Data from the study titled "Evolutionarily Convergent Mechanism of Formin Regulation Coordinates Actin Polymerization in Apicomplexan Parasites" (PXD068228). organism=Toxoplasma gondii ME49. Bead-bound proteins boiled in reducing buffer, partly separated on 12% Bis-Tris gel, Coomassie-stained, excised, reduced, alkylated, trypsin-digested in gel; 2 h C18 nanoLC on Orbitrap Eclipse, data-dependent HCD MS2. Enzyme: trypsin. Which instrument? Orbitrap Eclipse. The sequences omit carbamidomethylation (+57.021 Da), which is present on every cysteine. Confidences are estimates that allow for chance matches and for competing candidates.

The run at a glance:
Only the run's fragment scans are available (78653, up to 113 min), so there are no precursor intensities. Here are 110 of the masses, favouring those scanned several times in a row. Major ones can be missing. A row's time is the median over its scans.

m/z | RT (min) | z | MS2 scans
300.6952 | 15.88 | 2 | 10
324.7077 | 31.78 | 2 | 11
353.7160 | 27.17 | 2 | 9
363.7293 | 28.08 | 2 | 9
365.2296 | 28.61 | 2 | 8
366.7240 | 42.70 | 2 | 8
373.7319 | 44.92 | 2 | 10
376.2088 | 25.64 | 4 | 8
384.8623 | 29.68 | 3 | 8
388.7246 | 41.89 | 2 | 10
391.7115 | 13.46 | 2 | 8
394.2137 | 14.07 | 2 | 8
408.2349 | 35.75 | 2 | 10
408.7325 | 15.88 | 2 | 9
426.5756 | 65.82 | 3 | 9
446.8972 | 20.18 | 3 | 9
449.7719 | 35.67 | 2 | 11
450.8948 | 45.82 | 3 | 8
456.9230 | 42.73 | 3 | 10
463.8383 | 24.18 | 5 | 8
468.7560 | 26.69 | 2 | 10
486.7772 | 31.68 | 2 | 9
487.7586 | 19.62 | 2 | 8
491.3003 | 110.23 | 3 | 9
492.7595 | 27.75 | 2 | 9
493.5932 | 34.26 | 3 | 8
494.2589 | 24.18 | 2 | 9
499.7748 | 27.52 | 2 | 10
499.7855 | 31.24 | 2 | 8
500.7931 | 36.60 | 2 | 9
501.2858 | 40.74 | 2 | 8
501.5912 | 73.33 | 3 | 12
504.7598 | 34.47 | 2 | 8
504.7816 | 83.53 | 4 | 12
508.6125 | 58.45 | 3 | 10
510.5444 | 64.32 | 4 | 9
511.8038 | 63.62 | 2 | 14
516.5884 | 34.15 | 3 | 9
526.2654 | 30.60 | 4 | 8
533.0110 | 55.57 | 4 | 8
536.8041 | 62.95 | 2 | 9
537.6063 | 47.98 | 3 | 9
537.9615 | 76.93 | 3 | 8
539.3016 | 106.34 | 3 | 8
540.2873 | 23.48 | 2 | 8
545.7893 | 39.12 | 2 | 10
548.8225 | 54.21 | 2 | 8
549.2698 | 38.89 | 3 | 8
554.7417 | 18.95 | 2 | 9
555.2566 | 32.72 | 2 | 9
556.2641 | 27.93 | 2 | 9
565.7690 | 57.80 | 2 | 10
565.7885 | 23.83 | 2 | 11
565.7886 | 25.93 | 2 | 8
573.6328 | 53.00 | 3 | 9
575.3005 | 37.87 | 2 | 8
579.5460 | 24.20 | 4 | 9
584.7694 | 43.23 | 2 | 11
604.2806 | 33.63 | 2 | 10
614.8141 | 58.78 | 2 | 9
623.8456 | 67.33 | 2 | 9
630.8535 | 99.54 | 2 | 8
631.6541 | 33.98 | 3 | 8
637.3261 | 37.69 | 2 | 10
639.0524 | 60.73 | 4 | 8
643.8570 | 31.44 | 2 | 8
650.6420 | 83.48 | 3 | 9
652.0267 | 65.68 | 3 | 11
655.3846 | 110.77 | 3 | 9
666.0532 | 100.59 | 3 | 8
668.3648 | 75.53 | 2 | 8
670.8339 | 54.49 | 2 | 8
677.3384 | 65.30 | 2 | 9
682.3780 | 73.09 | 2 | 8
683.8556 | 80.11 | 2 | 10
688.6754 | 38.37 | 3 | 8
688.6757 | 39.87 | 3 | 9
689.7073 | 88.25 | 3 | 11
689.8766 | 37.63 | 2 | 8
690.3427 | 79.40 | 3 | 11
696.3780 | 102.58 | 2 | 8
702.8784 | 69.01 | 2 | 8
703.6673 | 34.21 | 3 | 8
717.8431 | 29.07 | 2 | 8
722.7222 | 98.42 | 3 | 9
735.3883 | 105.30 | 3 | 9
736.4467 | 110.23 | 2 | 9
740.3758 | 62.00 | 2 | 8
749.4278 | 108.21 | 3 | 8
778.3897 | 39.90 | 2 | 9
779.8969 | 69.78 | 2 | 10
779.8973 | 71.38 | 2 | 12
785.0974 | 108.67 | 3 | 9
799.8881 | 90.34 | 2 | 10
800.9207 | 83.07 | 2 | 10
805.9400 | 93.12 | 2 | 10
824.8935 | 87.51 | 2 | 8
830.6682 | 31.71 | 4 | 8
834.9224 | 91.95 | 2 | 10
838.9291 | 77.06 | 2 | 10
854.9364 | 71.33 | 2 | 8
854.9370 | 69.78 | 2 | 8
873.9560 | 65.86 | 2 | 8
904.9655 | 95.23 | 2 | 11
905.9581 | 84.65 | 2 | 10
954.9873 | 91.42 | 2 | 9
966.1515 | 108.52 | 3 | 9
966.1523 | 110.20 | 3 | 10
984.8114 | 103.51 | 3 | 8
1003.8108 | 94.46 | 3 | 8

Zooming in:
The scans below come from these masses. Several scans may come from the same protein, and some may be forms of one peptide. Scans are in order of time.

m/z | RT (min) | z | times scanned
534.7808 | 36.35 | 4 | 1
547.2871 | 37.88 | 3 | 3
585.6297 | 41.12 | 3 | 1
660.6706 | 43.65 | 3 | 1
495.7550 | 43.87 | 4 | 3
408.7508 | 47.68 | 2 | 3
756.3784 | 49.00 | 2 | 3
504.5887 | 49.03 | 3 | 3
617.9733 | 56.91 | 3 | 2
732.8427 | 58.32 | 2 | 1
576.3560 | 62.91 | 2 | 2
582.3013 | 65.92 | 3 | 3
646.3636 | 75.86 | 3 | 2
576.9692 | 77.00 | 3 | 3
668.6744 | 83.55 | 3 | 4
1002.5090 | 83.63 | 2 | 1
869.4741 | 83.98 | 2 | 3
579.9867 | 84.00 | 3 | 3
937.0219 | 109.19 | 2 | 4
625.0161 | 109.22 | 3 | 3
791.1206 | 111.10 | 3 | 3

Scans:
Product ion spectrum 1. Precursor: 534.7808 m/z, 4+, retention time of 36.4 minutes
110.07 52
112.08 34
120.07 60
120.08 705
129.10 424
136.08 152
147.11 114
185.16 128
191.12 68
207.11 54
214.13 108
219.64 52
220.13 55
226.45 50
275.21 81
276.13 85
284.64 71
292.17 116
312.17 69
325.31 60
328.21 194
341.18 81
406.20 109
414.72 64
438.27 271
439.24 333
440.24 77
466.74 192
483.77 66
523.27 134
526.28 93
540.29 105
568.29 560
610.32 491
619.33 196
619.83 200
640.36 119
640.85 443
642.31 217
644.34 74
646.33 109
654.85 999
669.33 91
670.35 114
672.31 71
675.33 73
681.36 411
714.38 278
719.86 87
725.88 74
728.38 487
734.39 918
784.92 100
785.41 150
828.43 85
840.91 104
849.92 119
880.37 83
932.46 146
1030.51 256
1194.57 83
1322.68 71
Peptide matches:
- RGPQETPARPFAFAGDYKK | 0.99
Source protein: Transmembrane protein (TGME49_313080, A0A125YIQ9)
Annotation:
120.08: immonium F
129.10: y1-H2O
136.08: immonium Y
147.11: y1
214.13: b2
219.64: y3^2
220.13: b4^2
275.21: y2
276.13: b5-NH3^2
284.64: b5^2
292.17: internal YK
341.18: y6^2
406.20: y7-NH3^2
414.72: y7^2
438.27: y3
439.24: b4
568.29: b5
610.32: y5
619.33: b11^2
619.83: b11^2+i
640.36: internal PARPFA
646.33: b12-NH3^2
654.85: b12^2
669.33: b6
681.36: y6
719.86: b13-NH3^2
725.88: y13-NH3^2
728.38: b13^2
734.39: y13^2
784.92: y14^2
828.43: y7
849.92: b16^2

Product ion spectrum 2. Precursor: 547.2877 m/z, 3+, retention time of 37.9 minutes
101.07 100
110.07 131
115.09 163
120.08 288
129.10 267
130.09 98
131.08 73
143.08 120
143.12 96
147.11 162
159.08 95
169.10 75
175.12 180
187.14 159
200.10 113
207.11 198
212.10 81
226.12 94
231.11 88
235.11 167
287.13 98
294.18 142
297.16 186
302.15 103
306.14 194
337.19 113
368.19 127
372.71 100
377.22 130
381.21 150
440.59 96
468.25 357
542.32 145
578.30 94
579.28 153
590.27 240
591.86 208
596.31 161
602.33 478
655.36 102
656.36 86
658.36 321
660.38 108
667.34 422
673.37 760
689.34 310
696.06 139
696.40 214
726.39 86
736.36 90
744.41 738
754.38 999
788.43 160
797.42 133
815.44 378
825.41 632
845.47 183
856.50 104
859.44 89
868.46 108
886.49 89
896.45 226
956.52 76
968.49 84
Peptide matches:
- KFTPAGAAAASAQSSFK | 0.99
Source protein: Transmembrane protein (TGME49_313080, A0A125YIQ9)
Annotation:
101.07: immonium Q
115.09: internal AA-CO
120.08: immonium F
129.10: y1-H2O
130.09: y1-NH3
131.08: internal AS-CO
143.08: internal AA
147.11: y1
159.08: internal AS
169.10: internal PA
200.10: internal AQ
207.11: internal SF-CO
226.12: internal PAG
235.11: internal SF
287.13: internal SAQ
294.18: y2
297.16: internal PAGA
337.19: b7^2
368.19: internal PAGAA
372.71: b8^2
377.22: b3
381.21: y3
468.25: y4
578.30: y5-H2O
579.28: y5-NH3
596.31: y5
602.33: b6
655.36: b7-H2O
667.34: y6
673.37: b7
726.39: b8-H2O
736.36: y7-H2O
744.41: b8
754.38: y7
815.44: b9
825.41: y8
886.49: b10
896.45: y9

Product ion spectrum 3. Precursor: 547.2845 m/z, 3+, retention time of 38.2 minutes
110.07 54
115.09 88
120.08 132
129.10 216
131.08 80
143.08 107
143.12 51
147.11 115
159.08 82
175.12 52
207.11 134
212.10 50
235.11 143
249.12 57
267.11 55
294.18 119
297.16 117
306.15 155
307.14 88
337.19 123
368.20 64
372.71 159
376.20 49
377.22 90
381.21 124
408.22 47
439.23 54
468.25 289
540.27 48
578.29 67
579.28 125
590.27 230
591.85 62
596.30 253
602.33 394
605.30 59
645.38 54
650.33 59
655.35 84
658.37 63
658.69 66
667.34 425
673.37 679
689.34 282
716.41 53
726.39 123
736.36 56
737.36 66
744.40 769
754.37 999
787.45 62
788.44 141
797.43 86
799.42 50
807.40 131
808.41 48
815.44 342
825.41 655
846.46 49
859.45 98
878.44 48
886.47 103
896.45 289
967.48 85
The same precursor as scan 2 and at about the same time. The peaks in common include that scan's y2, y3, y4, y5, y6, y7, y8 and y9.
Peptide matches:
- KFTPAGAAAASAQSSFK | 0.99
Source protein: Transmembrane protein (TGME49_313080, A0A125YIQ9)
Annotation:
115.09: internal AA-CO
120.08: immonium F
129.10: y1-H2O
131.08: internal AS-CO
143.08: internal AA
147.11: y1
159.08: internal AS
207.11: internal SF-CO
235.11: internal SF
249.12: internal FT
294.18: y2
297.16: internal PAGA
337.19: b7^2
372.71: b8^2
377.22: b3
381.21: y3
408.22: b9^2
439.23: internal PAGAAA
468.25: y4
578.29: y5-H2O
579.28: y5-NH3
596.30: y5
602.33: b6
655.35: b7-H2O
667.34: y6
673.37: b7
716.41: a8
726.39: b8-H2O
736.36: y7-H2O
744.40: b8
754.37: y7
787.45: a9
797.43: b9-H2O
807.40: y8-H2O
815.44: b9
825.41: y8
878.44: y9-H2O
886.47: b10
896.45: y9
967.48: y10

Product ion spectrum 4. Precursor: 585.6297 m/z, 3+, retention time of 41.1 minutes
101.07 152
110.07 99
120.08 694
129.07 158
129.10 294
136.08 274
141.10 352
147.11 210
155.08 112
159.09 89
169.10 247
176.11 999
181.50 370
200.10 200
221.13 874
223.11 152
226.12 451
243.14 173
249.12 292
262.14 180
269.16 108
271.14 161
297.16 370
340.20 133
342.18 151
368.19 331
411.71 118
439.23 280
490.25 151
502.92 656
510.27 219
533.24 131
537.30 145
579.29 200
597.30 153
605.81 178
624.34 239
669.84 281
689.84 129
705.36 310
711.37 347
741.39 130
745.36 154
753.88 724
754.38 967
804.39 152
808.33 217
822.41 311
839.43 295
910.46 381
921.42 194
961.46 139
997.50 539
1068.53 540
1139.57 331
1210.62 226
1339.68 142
Peptide matches:
- FTPAGAAAASAQSSFKDK | 0.99
Source protein: Transmembrane protein (TGME49_313080, A0A125YIQ9)
Annotation:
101.07: immonium Q
120.08: immonium F
129.07: internal AG
129.10: y1-H2O
141.10: internal PA-CO
147.11: y1
169.10: internal PA
200.10: internal AQ
221.13: a2
226.12: internal PAG
249.12: b2
262.14: y2
271.14: internal AGAA
297.16: internal PAGA
368.19: internal PAGAA
411.71: y7-NH3^2
439.23: internal PAGAAA
490.25: y9-H2O^2
502.92: y16^3
537.30: y4
597.30: y12-NH3^2
605.81: y12^2
624.34: y5
669.84: y14^2
705.36: y15^2
711.37: y6
745.36: y16-NH3^2
753.88: y16^2
754.38: y16^2+i
822.41: y7-NH3
839.43: y7
910.46: y8
997.50: y9
1068.53: y10
1139.57: y11
1210.62: y12

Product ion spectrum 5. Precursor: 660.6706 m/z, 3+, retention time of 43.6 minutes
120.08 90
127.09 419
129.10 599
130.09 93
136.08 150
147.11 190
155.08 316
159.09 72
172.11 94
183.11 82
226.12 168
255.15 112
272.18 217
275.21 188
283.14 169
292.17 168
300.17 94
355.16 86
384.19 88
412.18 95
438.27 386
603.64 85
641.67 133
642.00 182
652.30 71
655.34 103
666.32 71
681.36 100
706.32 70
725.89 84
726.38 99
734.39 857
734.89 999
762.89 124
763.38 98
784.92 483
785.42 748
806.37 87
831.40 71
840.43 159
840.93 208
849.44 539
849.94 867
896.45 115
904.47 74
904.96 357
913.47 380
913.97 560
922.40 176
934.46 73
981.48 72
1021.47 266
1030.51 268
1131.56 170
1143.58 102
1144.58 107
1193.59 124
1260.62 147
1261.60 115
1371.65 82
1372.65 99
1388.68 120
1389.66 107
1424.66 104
Against scan 1, this peptide measures about 156.10 Da lighter. Shared peaks include that scan's y1, y2, y3, y6, y13^2 and y14^2. Moved by the same mass: scan 1's b4 to 283.14 (b3 here), b5 to 412.18 (b4 here).
Peptide matches:
- GPQETPARPFAFAGDYKK | 0.99
Source protein: Transmembrane protein (TGME49_313080, A0A125YIQ9)
Annotation:
120.08: immonium F
127.09: a2
129.10: y1-H2O
130.09: y1-NH3
136.08: immonium Y
147.11: y1
155.08: b2
226.12: internal PQ
255.15: a3
275.21: y2
283.14: b3
292.17: internal YK
355.16: internal PQE
384.19: a4
412.18: b4
438.27: y3
641.67: y17^3
642.00: y17^3+i
681.36: y6
725.89: y13-NH3^2
726.38: y13-NH3^2+i
734.39: y13^2
734.89: y13^2+i
784.92: y14^2
785.42: y14^2+i
840.43: y15-H2O^2
840.93: y15-NH3^2
849.44: y15^2
849.94: y15^2+i
904.47: y16-H2O^2
904.96: y16-NH3^2
913.47: y16^2
913.97: y16^2+i
1143.58: y10
1144.58: y10+i

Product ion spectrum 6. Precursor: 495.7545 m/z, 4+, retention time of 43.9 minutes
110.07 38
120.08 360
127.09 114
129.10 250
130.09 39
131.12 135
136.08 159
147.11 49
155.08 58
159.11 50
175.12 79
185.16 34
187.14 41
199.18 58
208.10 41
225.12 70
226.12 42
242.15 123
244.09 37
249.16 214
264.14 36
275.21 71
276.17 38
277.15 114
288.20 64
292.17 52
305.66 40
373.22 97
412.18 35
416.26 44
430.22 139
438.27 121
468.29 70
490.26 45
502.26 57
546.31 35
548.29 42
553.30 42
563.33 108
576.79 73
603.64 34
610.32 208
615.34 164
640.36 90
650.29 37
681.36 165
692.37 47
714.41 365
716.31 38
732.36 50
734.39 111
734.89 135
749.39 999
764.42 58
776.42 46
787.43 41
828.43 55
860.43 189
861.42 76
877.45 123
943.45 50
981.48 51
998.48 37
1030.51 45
Same neutral mass as scan 5, in a different charge state and at about the same time. Shared peaks include that scan's b2, b4, y1, y2, y3, y6 and y13^2.
Peptide matches:
- GPQETPARPFAFAGDYKK | 0.99
Source protein: Transmembrane protein (TGME49_313080, A0A125YIQ9)
Annotation:
120.08: immonium F
127.09: a2
129.10: y1-H2O
130.09: y1-NH3
136.08: immonium Y
147.11: y1
155.08: b2
244.09: internal AGD
275.21: y2
277.15: y4^2
305.66: y5^2
412.18: b4
438.27: y3
553.30: y4
576.79: b11^2
610.32: y5
640.36: internal PARPFA
681.36: y6
734.39: y13^2
734.89: y13^2+i
828.43: y7

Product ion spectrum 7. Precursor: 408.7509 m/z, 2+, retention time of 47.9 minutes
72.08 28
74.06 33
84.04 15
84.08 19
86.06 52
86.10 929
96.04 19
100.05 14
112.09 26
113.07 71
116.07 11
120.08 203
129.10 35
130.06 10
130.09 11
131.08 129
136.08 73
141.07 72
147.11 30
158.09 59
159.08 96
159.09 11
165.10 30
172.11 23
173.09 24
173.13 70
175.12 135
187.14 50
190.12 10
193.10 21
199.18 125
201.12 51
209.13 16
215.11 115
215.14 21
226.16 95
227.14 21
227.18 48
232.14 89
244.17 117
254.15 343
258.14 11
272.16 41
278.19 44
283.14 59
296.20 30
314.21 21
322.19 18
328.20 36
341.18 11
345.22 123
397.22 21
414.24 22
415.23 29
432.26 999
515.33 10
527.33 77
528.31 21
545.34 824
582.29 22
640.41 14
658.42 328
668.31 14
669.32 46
Peptide matches:
- GTLLSIGR | 0.99
Source protein: Transmembrane protein (TGME49_313080, A0A125YIQ9)
Annotation:
74.06: immonium T
86.10: immonium L/I
112.09: immonium R-NH3
131.08: a2
141.07: b2-H2O
158.09: y1-NH3
159.08: b2
173.13: internal LS-CO
175.12: y1
187.14: internal TL-CO
199.18: internal LL-CO
201.12: internal LS
215.11: y2-NH3
215.14: internal TL
227.18: internal LL
232.14: y2
244.17: a3
254.15: b3-H2O
258.14: internal SIG
272.16: b3
296.20: internal LLS-H2O
314.21: internal LLS
328.20: y3-NH3
345.22: y3
414.24: y4-H2O
415.23: y4-NH3
432.26: y4
527.33: y5-H2O
528.31: y5-NH3
545.34: y5
640.41: y6-H2O
658.42: y6

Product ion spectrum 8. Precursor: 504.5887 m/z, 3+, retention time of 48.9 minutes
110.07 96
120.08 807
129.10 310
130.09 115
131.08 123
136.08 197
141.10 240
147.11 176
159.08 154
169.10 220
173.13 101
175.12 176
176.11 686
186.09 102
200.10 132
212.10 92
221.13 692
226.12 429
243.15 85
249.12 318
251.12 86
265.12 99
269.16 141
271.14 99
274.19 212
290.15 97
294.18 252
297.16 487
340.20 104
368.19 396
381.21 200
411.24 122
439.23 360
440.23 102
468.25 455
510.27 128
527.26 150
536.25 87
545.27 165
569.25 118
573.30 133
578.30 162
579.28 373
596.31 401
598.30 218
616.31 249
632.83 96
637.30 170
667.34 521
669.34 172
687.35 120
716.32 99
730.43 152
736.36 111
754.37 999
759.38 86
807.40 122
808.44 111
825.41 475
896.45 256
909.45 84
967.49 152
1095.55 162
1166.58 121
Compared with scan 3, this peptide measures about 128.09 Da lighter. Shared peaks include scan 3's y3, y4, y5, y6, y7, y8, y9 and y10. Shifted by that mass: that scan's b7 to 545.27 (b6 here), b8 to 616.31 (b7 here), b9 to 687.35 (b8 here).
Peptide matches:
- FTPAGAAAASAQSSFK | 0.99
Source protein: Transmembrane protein (TGME49_313080, A0A125YIQ9)
Annotation:
120.08: immonium F
129.10: y1-H2O
130.09: y1-NH3
131.08: internal AS-CO
141.10: internal PA-CO
147.11: y1
159.08: internal AS
169.10: internal PA
200.10: internal AQ
221.13: a2
226.12: internal PAG
249.12: b2
271.14: internal AGAA
294.18: y2
297.16: internal PAGA
368.19: internal PAGAA
381.21: y3
439.23: internal PAGAAA
468.25: y4
527.26: b6-H2O
545.27: b6
578.30: y5-H2O
579.28: y5-NH3
596.31: y5
598.30: b7-H2O
616.31: b7
667.34: y6
669.34: b8-H2O
687.35: b8
736.36: y7-H2O
754.37: y7
807.40: y8-H2O
825.41: y8
896.45: y9
967.49: y10
1095.55: y12
1166.58: y13

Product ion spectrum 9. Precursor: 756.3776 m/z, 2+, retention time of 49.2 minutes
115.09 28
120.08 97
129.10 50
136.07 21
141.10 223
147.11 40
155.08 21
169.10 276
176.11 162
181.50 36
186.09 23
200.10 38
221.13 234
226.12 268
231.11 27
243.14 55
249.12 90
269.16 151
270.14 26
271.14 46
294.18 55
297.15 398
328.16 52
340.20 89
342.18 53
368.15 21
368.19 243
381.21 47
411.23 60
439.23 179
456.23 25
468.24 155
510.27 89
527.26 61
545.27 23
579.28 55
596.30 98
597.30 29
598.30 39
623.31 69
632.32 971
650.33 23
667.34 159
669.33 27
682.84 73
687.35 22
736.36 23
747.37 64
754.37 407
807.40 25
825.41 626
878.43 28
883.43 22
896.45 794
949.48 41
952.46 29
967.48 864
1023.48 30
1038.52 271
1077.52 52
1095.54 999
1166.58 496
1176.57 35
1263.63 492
Same neutral mass as scan 8, at another charge and at about the same time. The peaks in common include that scan's y5, y6, y7, y8, y9, y10, y12 and y13.
Peptide matches:
- FTPAGAAAASAQSSFK | 0.99
Source protein: Transmembrane protein (TGME49_313080, A0A125YIQ9)
Annotation:
120.08: immonium F
129.10: y1-H2O
141.10: internal PA-CO
147.11: y1
169.10: internal PA
200.10: internal AQ
221.13: a2
226.12: internal PAG
231.11: b2-H2O
249.12: b2
270.14: internal TPA
271.14: internal AGAA
294.18: y2
297.15: internal PAGA
328.16: b3-H2O
368.19: internal PAGAA
381.21: y3
439.23: internal PAGAAA
456.23: b5-H2O
468.24: y4
527.26: b6-H2O
545.27: b6
579.28: y5-NH3
596.30: y5
598.30: b7-H2O
623.31: y14-H2O^2
632.32: y14^2
667.34: y6
669.33: b8-H2O
682.84: y15^2
687.35: b8
736.36: y7-H2O
747.37: precursor-H2O^2
754.37: y7
807.40: y8-H2O
825.41: y8
878.43: y9-H2O
896.45: y9
949.48: y10-H2O
967.48: y10
1038.52: y11
1077.52: y12-H2O
1095.54: y12
1166.58: y13
1263.63: y14

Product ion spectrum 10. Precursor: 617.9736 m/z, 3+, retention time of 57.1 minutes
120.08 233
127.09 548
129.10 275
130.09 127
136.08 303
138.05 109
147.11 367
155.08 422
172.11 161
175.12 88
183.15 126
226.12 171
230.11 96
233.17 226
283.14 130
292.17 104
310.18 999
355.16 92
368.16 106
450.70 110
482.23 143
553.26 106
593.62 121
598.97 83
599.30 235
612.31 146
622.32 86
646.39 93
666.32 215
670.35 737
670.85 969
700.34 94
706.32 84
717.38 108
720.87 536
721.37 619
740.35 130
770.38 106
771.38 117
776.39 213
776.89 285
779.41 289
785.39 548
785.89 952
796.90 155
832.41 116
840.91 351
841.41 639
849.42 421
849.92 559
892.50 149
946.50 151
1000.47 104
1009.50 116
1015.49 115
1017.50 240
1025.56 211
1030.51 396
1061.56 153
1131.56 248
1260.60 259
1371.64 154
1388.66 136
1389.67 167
Compared with scan 6, this peptide measures about 128.09 Da lighter. Recurring here: scan 6's b2 and y1. Moved by the same mass, divided by the ion's charge: scan 6's y3 to 310.18 (y2 here), y5 to 482.23 (y4 here), y6 to 553.26 (y5 here), y7 to 700.34 (y6 here), y13^2 to 670.35 (y12^2 here).
Peptide matches:
- GPQETPARPFAFAGDYK | 0.99
Source protein: Transmembrane protein (TGME49_313080, A0A125YIQ9)
Annotation:
120.08: immonium F
127.09: a2
129.10: y1-H2O
130.09: y1-NH3
136.08: immonium Y
147.11: y1
155.08: b2
226.12: internal PQ
283.14: b3
292.17: y2-H2O
310.18: y2
355.16: internal PQE
482.23: y4
553.26: y5
598.97: y16^3
612.31: precursor-NH3^3
670.35: y12^2
670.85: y12^2+i
700.34: y6
720.87: y13^2
721.37: y13^2+i
771.38: y7
776.39: y14-H2O^2
776.89: y14-NH3^2
785.39: y14^2
785.89: y14^2+i
840.91: y15-NH3^2
841.41: y15-NH3^2+i
849.42: y15^2
849.92: y15^2+i
1015.49: y9

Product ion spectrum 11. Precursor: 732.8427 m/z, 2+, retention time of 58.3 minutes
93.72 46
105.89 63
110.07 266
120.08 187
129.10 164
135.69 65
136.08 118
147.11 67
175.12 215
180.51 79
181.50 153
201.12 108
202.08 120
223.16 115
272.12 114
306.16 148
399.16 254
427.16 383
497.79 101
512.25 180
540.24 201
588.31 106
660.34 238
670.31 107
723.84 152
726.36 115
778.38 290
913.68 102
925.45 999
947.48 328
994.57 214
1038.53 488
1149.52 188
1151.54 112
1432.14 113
Peptide matches:
- SSDHIFTIEEMR | 0.90
Source protein: Transmembrane protein (TGME49_313080, A0A125YIQ9)
Annotation:
110.07: immonium H
120.08: immonium F
175.12: y1
306.16: y2
399.16: a4
427.16: b4
512.25: a5
540.24: b5
723.84: precursor-H2O^2
778.38: y6
925.45: y7
1038.53: y8

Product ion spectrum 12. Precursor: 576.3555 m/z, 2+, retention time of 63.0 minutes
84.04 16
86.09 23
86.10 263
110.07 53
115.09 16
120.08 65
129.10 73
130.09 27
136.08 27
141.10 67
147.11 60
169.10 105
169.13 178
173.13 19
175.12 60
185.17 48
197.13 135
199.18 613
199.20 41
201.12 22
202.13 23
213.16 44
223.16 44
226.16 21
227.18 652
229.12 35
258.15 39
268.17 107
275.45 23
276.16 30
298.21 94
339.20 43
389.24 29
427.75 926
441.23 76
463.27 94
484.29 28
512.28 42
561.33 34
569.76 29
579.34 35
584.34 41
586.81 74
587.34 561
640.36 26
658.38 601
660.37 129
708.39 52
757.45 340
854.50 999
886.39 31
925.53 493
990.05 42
Peptide matches:
- LLAPVAPTLEK | 0.99
Source protein: Transmembrane protein (TGME49_313080, A0A125YIQ9)
Annotation:
84.04: immonium E-H2O
86.10: immonium L/I
129.10: y1-H2O
130.09: y1-NH3
141.10: internal AP-CO
147.11: y1
169.10: internal AP
169.13: internal PV-CO
197.13: internal PV
199.18: a2
227.18: b2
258.15: y2-H2O
268.17: internal APV
276.16: y2
298.21: b3
339.20: internal APVA
389.24: y3
427.75: y8^2
441.23: internal PTLE
463.27: y9^2
587.34: y5
640.36: y6-H2O
658.38: y6
757.45: y7
854.50: y8
925.53: y9

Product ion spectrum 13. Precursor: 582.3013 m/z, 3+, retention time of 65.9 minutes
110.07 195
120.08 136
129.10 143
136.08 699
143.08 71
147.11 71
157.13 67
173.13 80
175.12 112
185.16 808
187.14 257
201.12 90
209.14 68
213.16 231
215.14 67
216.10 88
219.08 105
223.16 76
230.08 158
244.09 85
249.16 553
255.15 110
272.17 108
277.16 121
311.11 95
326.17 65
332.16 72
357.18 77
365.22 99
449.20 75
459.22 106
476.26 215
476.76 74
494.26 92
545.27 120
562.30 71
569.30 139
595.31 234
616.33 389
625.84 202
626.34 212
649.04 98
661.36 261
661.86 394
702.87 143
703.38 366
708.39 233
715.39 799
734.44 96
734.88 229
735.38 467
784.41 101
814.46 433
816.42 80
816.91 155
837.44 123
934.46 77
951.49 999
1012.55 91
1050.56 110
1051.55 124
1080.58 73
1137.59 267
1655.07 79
Peptide matches:
- LYM(+15.99)AIGEHVVACIPR | 0.99
Source protein: Transmembrane protein (TGME49_313080, A0A125YIQ9)
Annotation:
110.07: immonium H
136.08: immonium Y
175.12: y1
249.16: a2
255.15: y2-NH3
272.17: y2
277.16: b2
332.16: internal M(+15.99)AI
476.26: y8^2
569.30: y10^2
616.33: y5
625.84: y11^2
626.34: y11^2+i
661.36: y12^2
661.86: y12^2+i
702.87: y13-CH4SO^2
715.39: y6
734.88: y13^2
814.46: y7
816.42: y14^2
1080.58: y9
1137.59: y10

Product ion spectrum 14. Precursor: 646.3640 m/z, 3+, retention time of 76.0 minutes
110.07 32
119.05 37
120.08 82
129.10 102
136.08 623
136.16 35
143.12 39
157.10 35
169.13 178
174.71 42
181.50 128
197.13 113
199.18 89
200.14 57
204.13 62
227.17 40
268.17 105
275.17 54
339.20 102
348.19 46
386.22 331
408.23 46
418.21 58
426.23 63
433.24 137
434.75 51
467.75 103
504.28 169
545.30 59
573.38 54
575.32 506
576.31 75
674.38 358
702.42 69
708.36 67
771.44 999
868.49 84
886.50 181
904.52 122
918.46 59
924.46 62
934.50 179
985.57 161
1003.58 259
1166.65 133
Peptide matches:
- AKLFLETTVYPVAASAAGK | 0.99
Source protein: Transmembrane protein (TGME49_313080, A0A125YIQ9)
Annotation:
120.08: immonium F
129.10: y1-H2O
136.08: immonium Y
169.13: internal PV-CO
197.13: internal PV
200.14: b2
204.13: y2
268.17: internal PVA
275.17: y3
339.20: internal PVAA
386.22: y9^2
426.23: internal PVAAS
433.24: y5
467.75: y10^2
504.28: y6
573.38: b5
575.32: y7
674.38: y8
702.42: b6
771.44: y9
886.50: b8-H2O
904.52: b8
934.50: y10
985.57: b9-H2O
1003.58: b9
1166.65: b10

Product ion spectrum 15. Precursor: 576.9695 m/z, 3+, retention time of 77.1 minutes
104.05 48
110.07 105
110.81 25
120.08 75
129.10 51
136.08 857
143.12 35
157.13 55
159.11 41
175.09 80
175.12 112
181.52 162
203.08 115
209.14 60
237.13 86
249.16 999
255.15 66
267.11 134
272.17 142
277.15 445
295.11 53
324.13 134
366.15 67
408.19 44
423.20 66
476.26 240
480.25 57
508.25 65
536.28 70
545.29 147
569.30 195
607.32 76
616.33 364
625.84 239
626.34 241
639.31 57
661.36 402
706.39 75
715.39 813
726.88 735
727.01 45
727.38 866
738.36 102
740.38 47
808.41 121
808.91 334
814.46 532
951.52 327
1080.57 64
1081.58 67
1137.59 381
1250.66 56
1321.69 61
Relative to scan 13, the neutral mass is about 16.00 Da lighter. The peaks in common include that scan's y6, y7, y8^2, y9, y10, y10^2, y11^2 and y12^2. Shifted by that mass, divided by the ion's charge: that scan's y13^2 to 726.88, y14^2 to 808.41.
Peptide matches:
- LYMAIGEHVVACIPR | 0.99
Source protein: Transmembrane protein (TGME49_313080, A0A125YIQ9)
Annotation:
104.05: immonium M
110.07: immonium H
136.08: immonium Y
175.09: internal MA-CO
175.12: y1
203.08: internal MA
209.14: internal HV-CO
237.13: internal HV
249.16: a2
255.15: y2-NH3
272.17: y2
277.15: b2
295.11: internal YM
324.13: internal GEH
366.15: internal YMA
408.19: b3
423.20: internal GEHV
476.26: y8^2
545.29: y4
569.30: y10^2
616.33: y5
625.84: y11^2
626.34: y11^2+i
661.36: y12^2
715.39: y6
726.88: y13^2
727.38: y13^2+i
808.41: y14^2
814.46: y7
951.52: y8
1080.57: y9
1137.59: y10
1250.66: y11

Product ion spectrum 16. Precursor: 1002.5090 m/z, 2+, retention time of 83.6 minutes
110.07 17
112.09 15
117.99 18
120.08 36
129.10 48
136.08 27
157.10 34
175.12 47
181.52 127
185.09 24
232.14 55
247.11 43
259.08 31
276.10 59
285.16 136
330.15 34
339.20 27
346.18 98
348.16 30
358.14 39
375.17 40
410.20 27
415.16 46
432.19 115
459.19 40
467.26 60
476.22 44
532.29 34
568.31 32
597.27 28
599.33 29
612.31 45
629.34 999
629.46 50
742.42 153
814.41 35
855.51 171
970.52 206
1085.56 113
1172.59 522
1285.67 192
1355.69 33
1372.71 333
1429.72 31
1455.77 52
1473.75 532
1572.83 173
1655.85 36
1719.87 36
Peptide matches:
- GVQM(+15.99)VTSLSDDLLPSVNGR | 0.99
Source protein: Transmembrane protein (TGME49_313080, A0A125YIQ9)
Annotation:
112.09: immonium R-NH3
129.10: a2
157.10: b2
175.12: y1
185.09: internal PS
232.14: y2
247.11: internal M(+15.99)V
276.10: internal QM(+15.99)
285.16: b3
330.15: internal M(+15.99)VT-H2O
346.18: y3
348.16: internal M(+15.99)VT
375.17: internal VQM(+15.99)
415.16: b4-NH3
432.19: b4
467.26: b5-CH4SO
476.22: internal QM(+15.99)VT
532.29: y5
568.31: b6-CH4SO
612.31: y6-NH3
629.34: y6
742.42: y7
814.41: b8-H2O
855.51: y8
970.52: y9
1085.56: y10
1172.59: y11
1285.67: y12
1372.71: y13
1473.75: y14
1572.83: y15
1655.85: y16-CH4SO
1719.87: y16

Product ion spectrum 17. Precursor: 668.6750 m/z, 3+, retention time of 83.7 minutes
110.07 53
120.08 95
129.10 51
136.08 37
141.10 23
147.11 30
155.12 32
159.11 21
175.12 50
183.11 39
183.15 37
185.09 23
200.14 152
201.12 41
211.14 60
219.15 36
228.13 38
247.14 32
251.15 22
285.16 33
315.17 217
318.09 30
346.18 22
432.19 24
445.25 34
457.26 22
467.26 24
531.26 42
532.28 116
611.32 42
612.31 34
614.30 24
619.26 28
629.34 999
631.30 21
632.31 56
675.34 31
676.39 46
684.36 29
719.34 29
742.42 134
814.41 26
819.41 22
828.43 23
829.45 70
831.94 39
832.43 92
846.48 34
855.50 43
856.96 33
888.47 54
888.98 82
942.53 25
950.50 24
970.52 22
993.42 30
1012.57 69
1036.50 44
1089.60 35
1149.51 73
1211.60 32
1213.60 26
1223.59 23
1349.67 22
The same neutral mass as scan 16, in a different charge state and at about the same time. Recurring here: that scan's b4, y1, y3, y5, y6, y7, y8 and y9.
Peptide matches:
- GVQM(+15.99)VTSLSDDLLPSVNGR | 0.99
Source protein: Transmembrane protein (TGME49_313080, A0A125YIQ9)
Annotation:
129.10: a2
175.12: y1
183.11: internal VT-H2O
183.15: internal LP-CO
185.09: internal PS
200.14: internal VQ-CO
201.12: internal VT
211.14: internal LP
228.13: internal VQ
285.16: b3
315.17: y6^2
318.09: internal SDD
346.18: y3
432.19: b4
445.25: y4
467.26: b5-CH4SO
531.26: b5
532.28: y5
611.32: y6-H2O
612.31: y6-NH3
614.30: b6-H2O
629.34: y6
632.31: b6
719.34: b7
742.42: y7
814.41: b8-H2O
832.43: b8
855.50: y8
970.52: y9
1149.51: b11

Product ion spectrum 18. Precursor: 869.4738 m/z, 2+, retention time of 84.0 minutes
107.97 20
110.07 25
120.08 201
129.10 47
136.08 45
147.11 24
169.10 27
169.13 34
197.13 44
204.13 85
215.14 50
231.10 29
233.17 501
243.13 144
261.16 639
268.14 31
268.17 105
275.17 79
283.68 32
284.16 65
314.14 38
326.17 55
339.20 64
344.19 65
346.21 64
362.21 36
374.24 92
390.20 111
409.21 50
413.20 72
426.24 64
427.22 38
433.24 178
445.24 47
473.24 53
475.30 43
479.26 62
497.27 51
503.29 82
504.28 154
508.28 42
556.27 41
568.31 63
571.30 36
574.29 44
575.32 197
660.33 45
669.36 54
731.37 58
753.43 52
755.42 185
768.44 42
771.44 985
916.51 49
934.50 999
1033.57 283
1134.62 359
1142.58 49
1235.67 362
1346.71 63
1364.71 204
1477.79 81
Compared with scan 14, the neutral mass is about 199.14 Da lighter. Recurring here: scan 14's y2, y3, y5, y6, y7, y9 and y10. Shifted by that mass: scan 14's b5 to 374.24 (b3 here), b6 to 503.29 (b4 here).
Peptide matches:
- LFLETTVYPVAASAAGK | 0.99
Source protein: Transmembrane protein (TGME49_313080, A0A125YIQ9)
Annotation:
120.08: immonium F
129.10: y1-H2O
136.08: immonium Y
147.11: y1
169.13: internal PV-CO
197.13: internal PV
204.13: y2
215.14: internal LE-CO
233.17: a2
243.13: internal LE
261.16: b2
268.17: internal PVA
275.17: y3
339.20: internal PVAA
346.21: y4
374.24: b3
390.20: internal FLE
426.24: internal PVAAS
433.24: y5
475.30: a4
497.27: internal PVAASA
503.29: b4
504.28: y6
575.32: y7
753.43: y9-H2O
771.44: y9
934.50: y10
1033.57: y11
1134.62: y12
1235.67: y13
1346.71: y14-H2O
1364.71: y14
1477.79: y15

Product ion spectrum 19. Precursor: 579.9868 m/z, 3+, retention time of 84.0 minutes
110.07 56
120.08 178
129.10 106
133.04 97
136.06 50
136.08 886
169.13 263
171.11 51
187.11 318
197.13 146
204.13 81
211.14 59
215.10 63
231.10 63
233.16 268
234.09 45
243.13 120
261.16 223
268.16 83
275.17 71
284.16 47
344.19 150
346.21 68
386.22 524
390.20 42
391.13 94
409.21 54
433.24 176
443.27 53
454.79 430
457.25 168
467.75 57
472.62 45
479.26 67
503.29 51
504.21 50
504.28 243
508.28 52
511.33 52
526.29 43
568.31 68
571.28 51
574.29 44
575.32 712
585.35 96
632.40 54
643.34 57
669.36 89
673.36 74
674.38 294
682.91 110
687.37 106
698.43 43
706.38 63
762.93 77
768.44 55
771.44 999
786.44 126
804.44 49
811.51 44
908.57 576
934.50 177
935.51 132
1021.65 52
The same neutral mass as scan 18, at another charge and at about the same time. The peaks in common include scan 18's y2, y3, y4, y5, y6, y7, y9 and y10.
Peptide matches:
- LFLETTVYPVAASAAGK | 0.99
Source protein: Transmembrane protein (TGME49_313080, A0A125YIQ9)
Annotation:
120.08: immonium F
129.10: y1-H2O
136.08: immonium Y
169.13: internal PV-CO
171.11: internal VA
187.11: y2-NH3
197.13: internal PV
204.13: y2
231.10: internal ET
233.16: a2
243.13: internal LE
261.16: b2
268.16: internal PVA
275.17: y3
346.21: y4
386.22: y9^2
390.20: internal FLE
433.24: y5
467.75: y10^2
503.29: b4
504.28: y6
508.28: y11-H2O^2
575.32: y7
674.38: y8
687.37: b6-H2O
771.44: y9
786.44: b7-H2O
804.44: b7
934.50: y10

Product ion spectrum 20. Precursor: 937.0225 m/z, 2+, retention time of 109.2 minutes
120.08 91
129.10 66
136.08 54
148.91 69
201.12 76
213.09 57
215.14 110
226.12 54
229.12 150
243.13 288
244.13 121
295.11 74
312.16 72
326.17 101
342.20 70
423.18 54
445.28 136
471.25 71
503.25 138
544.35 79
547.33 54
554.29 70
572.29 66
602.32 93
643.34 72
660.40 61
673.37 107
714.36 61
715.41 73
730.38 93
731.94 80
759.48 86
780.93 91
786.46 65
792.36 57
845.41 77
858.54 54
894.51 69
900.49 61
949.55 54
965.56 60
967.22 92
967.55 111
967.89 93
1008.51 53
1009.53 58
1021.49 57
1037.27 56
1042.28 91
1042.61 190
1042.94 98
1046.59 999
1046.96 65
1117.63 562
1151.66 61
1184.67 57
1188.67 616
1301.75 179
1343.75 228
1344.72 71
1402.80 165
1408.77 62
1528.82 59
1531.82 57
Peptide matches:
- LEVETLAAPYLEVLNAK | 0.99
Source protein: Transmembrane protein (TGME49_313080, A0A125YIQ9)
Annotation:
129.10: y1-H2O
136.08: immonium Y
201.12: y2-NH3
215.14: a2
229.12: internal EV
243.13: b2
342.20: b3
445.28: y4
471.25: b4
503.25: internal PYLE
544.35: y5
554.29: b5-H2O
572.29: b5
602.32: internal PYLEV
1046.59: y9
1117.63: y10
1188.67: y11
1301.75: y12
1402.80: y13

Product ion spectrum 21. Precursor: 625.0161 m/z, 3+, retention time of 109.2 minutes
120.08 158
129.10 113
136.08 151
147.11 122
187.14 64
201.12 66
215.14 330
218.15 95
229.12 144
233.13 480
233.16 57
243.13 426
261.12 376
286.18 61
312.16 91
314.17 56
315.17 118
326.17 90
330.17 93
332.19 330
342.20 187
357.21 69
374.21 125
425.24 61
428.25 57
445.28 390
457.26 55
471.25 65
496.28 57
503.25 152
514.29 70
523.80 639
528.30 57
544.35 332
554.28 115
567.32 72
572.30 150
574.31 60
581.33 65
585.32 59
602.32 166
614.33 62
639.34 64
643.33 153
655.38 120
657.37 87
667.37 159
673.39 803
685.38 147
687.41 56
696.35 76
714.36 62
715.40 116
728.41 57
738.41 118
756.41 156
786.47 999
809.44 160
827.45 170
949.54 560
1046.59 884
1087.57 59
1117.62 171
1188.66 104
The same neutral mass as scan 20, at another charge and at about the same time. Recurring here: scan 20's b3, b4, b5, y4, y5, y9, y10 and y11.
Peptide matches:
- LEVETLAAPYLEVLNAK | 0.99
Source protein: Transmembrane protein (TGME49_313080, A0A125YIQ9)
Annotation:
129.10: y1-H2O
136.08: immonium Y
147.11: y1
201.12: y2-NH3
215.14: a2
218.15: y2
229.12: internal EV
233.13: internal PY-CO
243.13: b2
261.12: internal PY
286.18: internal TLA
312.16: internal VET-H2O
315.17: y3-NH3
330.17: internal VET
332.19: y3
342.20: b3
357.21: internal TLAA
374.21: internal PYL
428.25: y4-NH3
445.28: y4
471.25: b4
503.25: internal PYLE
523.80: y9^2
544.35: y5
554.28: b5-H2O
572.30: b5
602.32: internal PYLEV
655.38: y6-H2O
667.37: b6-H2O
673.39: y6
685.38: b6
715.40: internal PYLEVL
738.41: b7-H2O
756.41: b7
786.47: y7
809.44: b8-H2O
827.45: b8
949.54: y8
1046.59: y9
1087.57: b10
1117.62: y10
1188.66: y11

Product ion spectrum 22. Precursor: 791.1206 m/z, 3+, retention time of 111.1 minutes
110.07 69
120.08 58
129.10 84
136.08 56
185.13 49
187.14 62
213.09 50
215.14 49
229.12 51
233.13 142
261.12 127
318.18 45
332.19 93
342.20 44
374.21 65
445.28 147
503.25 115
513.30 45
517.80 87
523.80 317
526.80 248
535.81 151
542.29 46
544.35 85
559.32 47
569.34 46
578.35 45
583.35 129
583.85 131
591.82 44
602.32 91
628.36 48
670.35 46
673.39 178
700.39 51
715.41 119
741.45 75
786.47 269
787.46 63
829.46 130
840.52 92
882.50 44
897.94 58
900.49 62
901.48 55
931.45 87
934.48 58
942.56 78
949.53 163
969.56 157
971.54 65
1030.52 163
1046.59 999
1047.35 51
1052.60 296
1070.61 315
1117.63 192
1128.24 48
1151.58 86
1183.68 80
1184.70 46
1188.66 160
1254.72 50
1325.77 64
Compared with scan 20, this peptide measures about 498.31 Da heavier. Recurring here: scan 20's y4, y5, y9, y10 and y11. Moved by the same mass: scan 20's b2 to 741.45 (b7 here), b3 to 840.52 (b8 here), b4 to 969.56 (b9 here), b5 to 1070.61 (b10 here).
Peptide matches:
- LGTVKLEVETLAAPYLEVLNAK | 0.98
Source protein: Transmembrane protein (TGME49_313080, A0A125YIQ9)
Annotation:
129.10: y1-H2O
136.08: immonium Y
185.13: internal LA
187.14: internal TL-CO
215.14: internal TL
229.12: internal EV
233.13: internal PY-CO
261.12: internal PY
332.19: y3
374.21: internal PYL
445.28: y4
503.25: internal PYLE
523.80: y9^2
526.80: b10-H2O^2
535.81: b10^2
544.35: y5
559.32: y10^2
583.35: b11-H2O^2
583.85: b11-H2O^2+i
602.32: internal PYLEV
673.39: y6
741.45: b7
786.47: y7
840.52: b8
949.53: y8
969.56: b9
1046.59: y9
1052.60: b10-H2O
1070.61: b10
1117.63: y10
1188.66: y11
1254.72: b12
1325.77: b13

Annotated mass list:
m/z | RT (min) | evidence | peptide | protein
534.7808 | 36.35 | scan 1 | RGPQETPARPFAFAGDYKK | Transmembrane protein (A0A125YIQ9)
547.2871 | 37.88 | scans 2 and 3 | KFTPAGAAAASAQSSFK | Transmembrane protein (A0A125YIQ9)
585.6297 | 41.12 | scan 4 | FTPAGAAAASAQSSFKDK | Transmembrane protein (A0A125YIQ9)
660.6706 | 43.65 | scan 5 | GPQETPARPFAFAGDYKK | Transmembrane protein (A0A125YIQ9)
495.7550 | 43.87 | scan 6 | GPQETPARPFAFAGDYKK | Transmembrane protein (A0A125YIQ9)
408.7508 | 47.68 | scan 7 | GTLLSIGR | Transmembrane protein (A0A125YIQ9)
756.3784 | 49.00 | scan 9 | FTPAGAAAASAQSSFK | Transmembrane protein (A0A125YIQ9)
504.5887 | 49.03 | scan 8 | FTPAGAAAASAQSSFK | Transmembrane protein (A0A125YIQ9)
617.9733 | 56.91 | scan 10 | GPQETPARPFAFAGDYK | Transmembrane protein (A0A125YIQ9)
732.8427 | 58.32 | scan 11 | SSDHIFTIEEMR | Transmembrane protein (A0A125YIQ9)
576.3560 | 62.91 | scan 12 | LLAPVAPTLEK | Transmembrane protein (A0A125YIQ9)
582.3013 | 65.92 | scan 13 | LYM(+15.99)AIGEHVVACIPR | Transmembrane protein (A0A125YIQ9)
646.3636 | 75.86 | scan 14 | AKLFLETTVYPVAASAAGK | Transmembrane protein (A0A125YIQ9)
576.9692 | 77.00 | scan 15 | LYMAIGEHVVACIPR | Transmembrane protein (A0A125YIQ9)
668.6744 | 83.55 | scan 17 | GVQM(+15.99)VTSLSDDLLPSVNGR | Transmembrane protein (A0A125YIQ9)
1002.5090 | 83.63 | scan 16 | GVQM(+15.99)VTSLSDDLLPSVNGR | Transmembrane protein (A0A125YIQ9)
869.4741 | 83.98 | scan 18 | LFLETTVYPVAASAAGK | Transmembrane protein (A0A125YIQ9)
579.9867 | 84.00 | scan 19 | LFLETTVYPVAASAAGK | Transmembrane protein (A0A125YIQ9)
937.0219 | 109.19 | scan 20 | LEVETLAAPYLEVLNAK | Transmembrane protein (A0A125YIQ9)
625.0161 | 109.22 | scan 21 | LEVETLAAPYLEVLNAK | Transmembrane protein (A0A125YIQ9)
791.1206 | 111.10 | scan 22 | LGTVKLEVETLAAPYLEVLNAK | Transmembrane protein (A0A125YIQ9)

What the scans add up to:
- Scans 1, 2, 3, 4, 5, 6, 7, 8, 9, 10, 11, 12, 13, 14, 15, 16, 17, 18, 19, 20, 21 and 22: 15 peptides of Transmembrane protein (TGME49_313080, A0A125YIQ9). These scans cover residues 234-268, 274-344 and 415-452 of its 455 residues.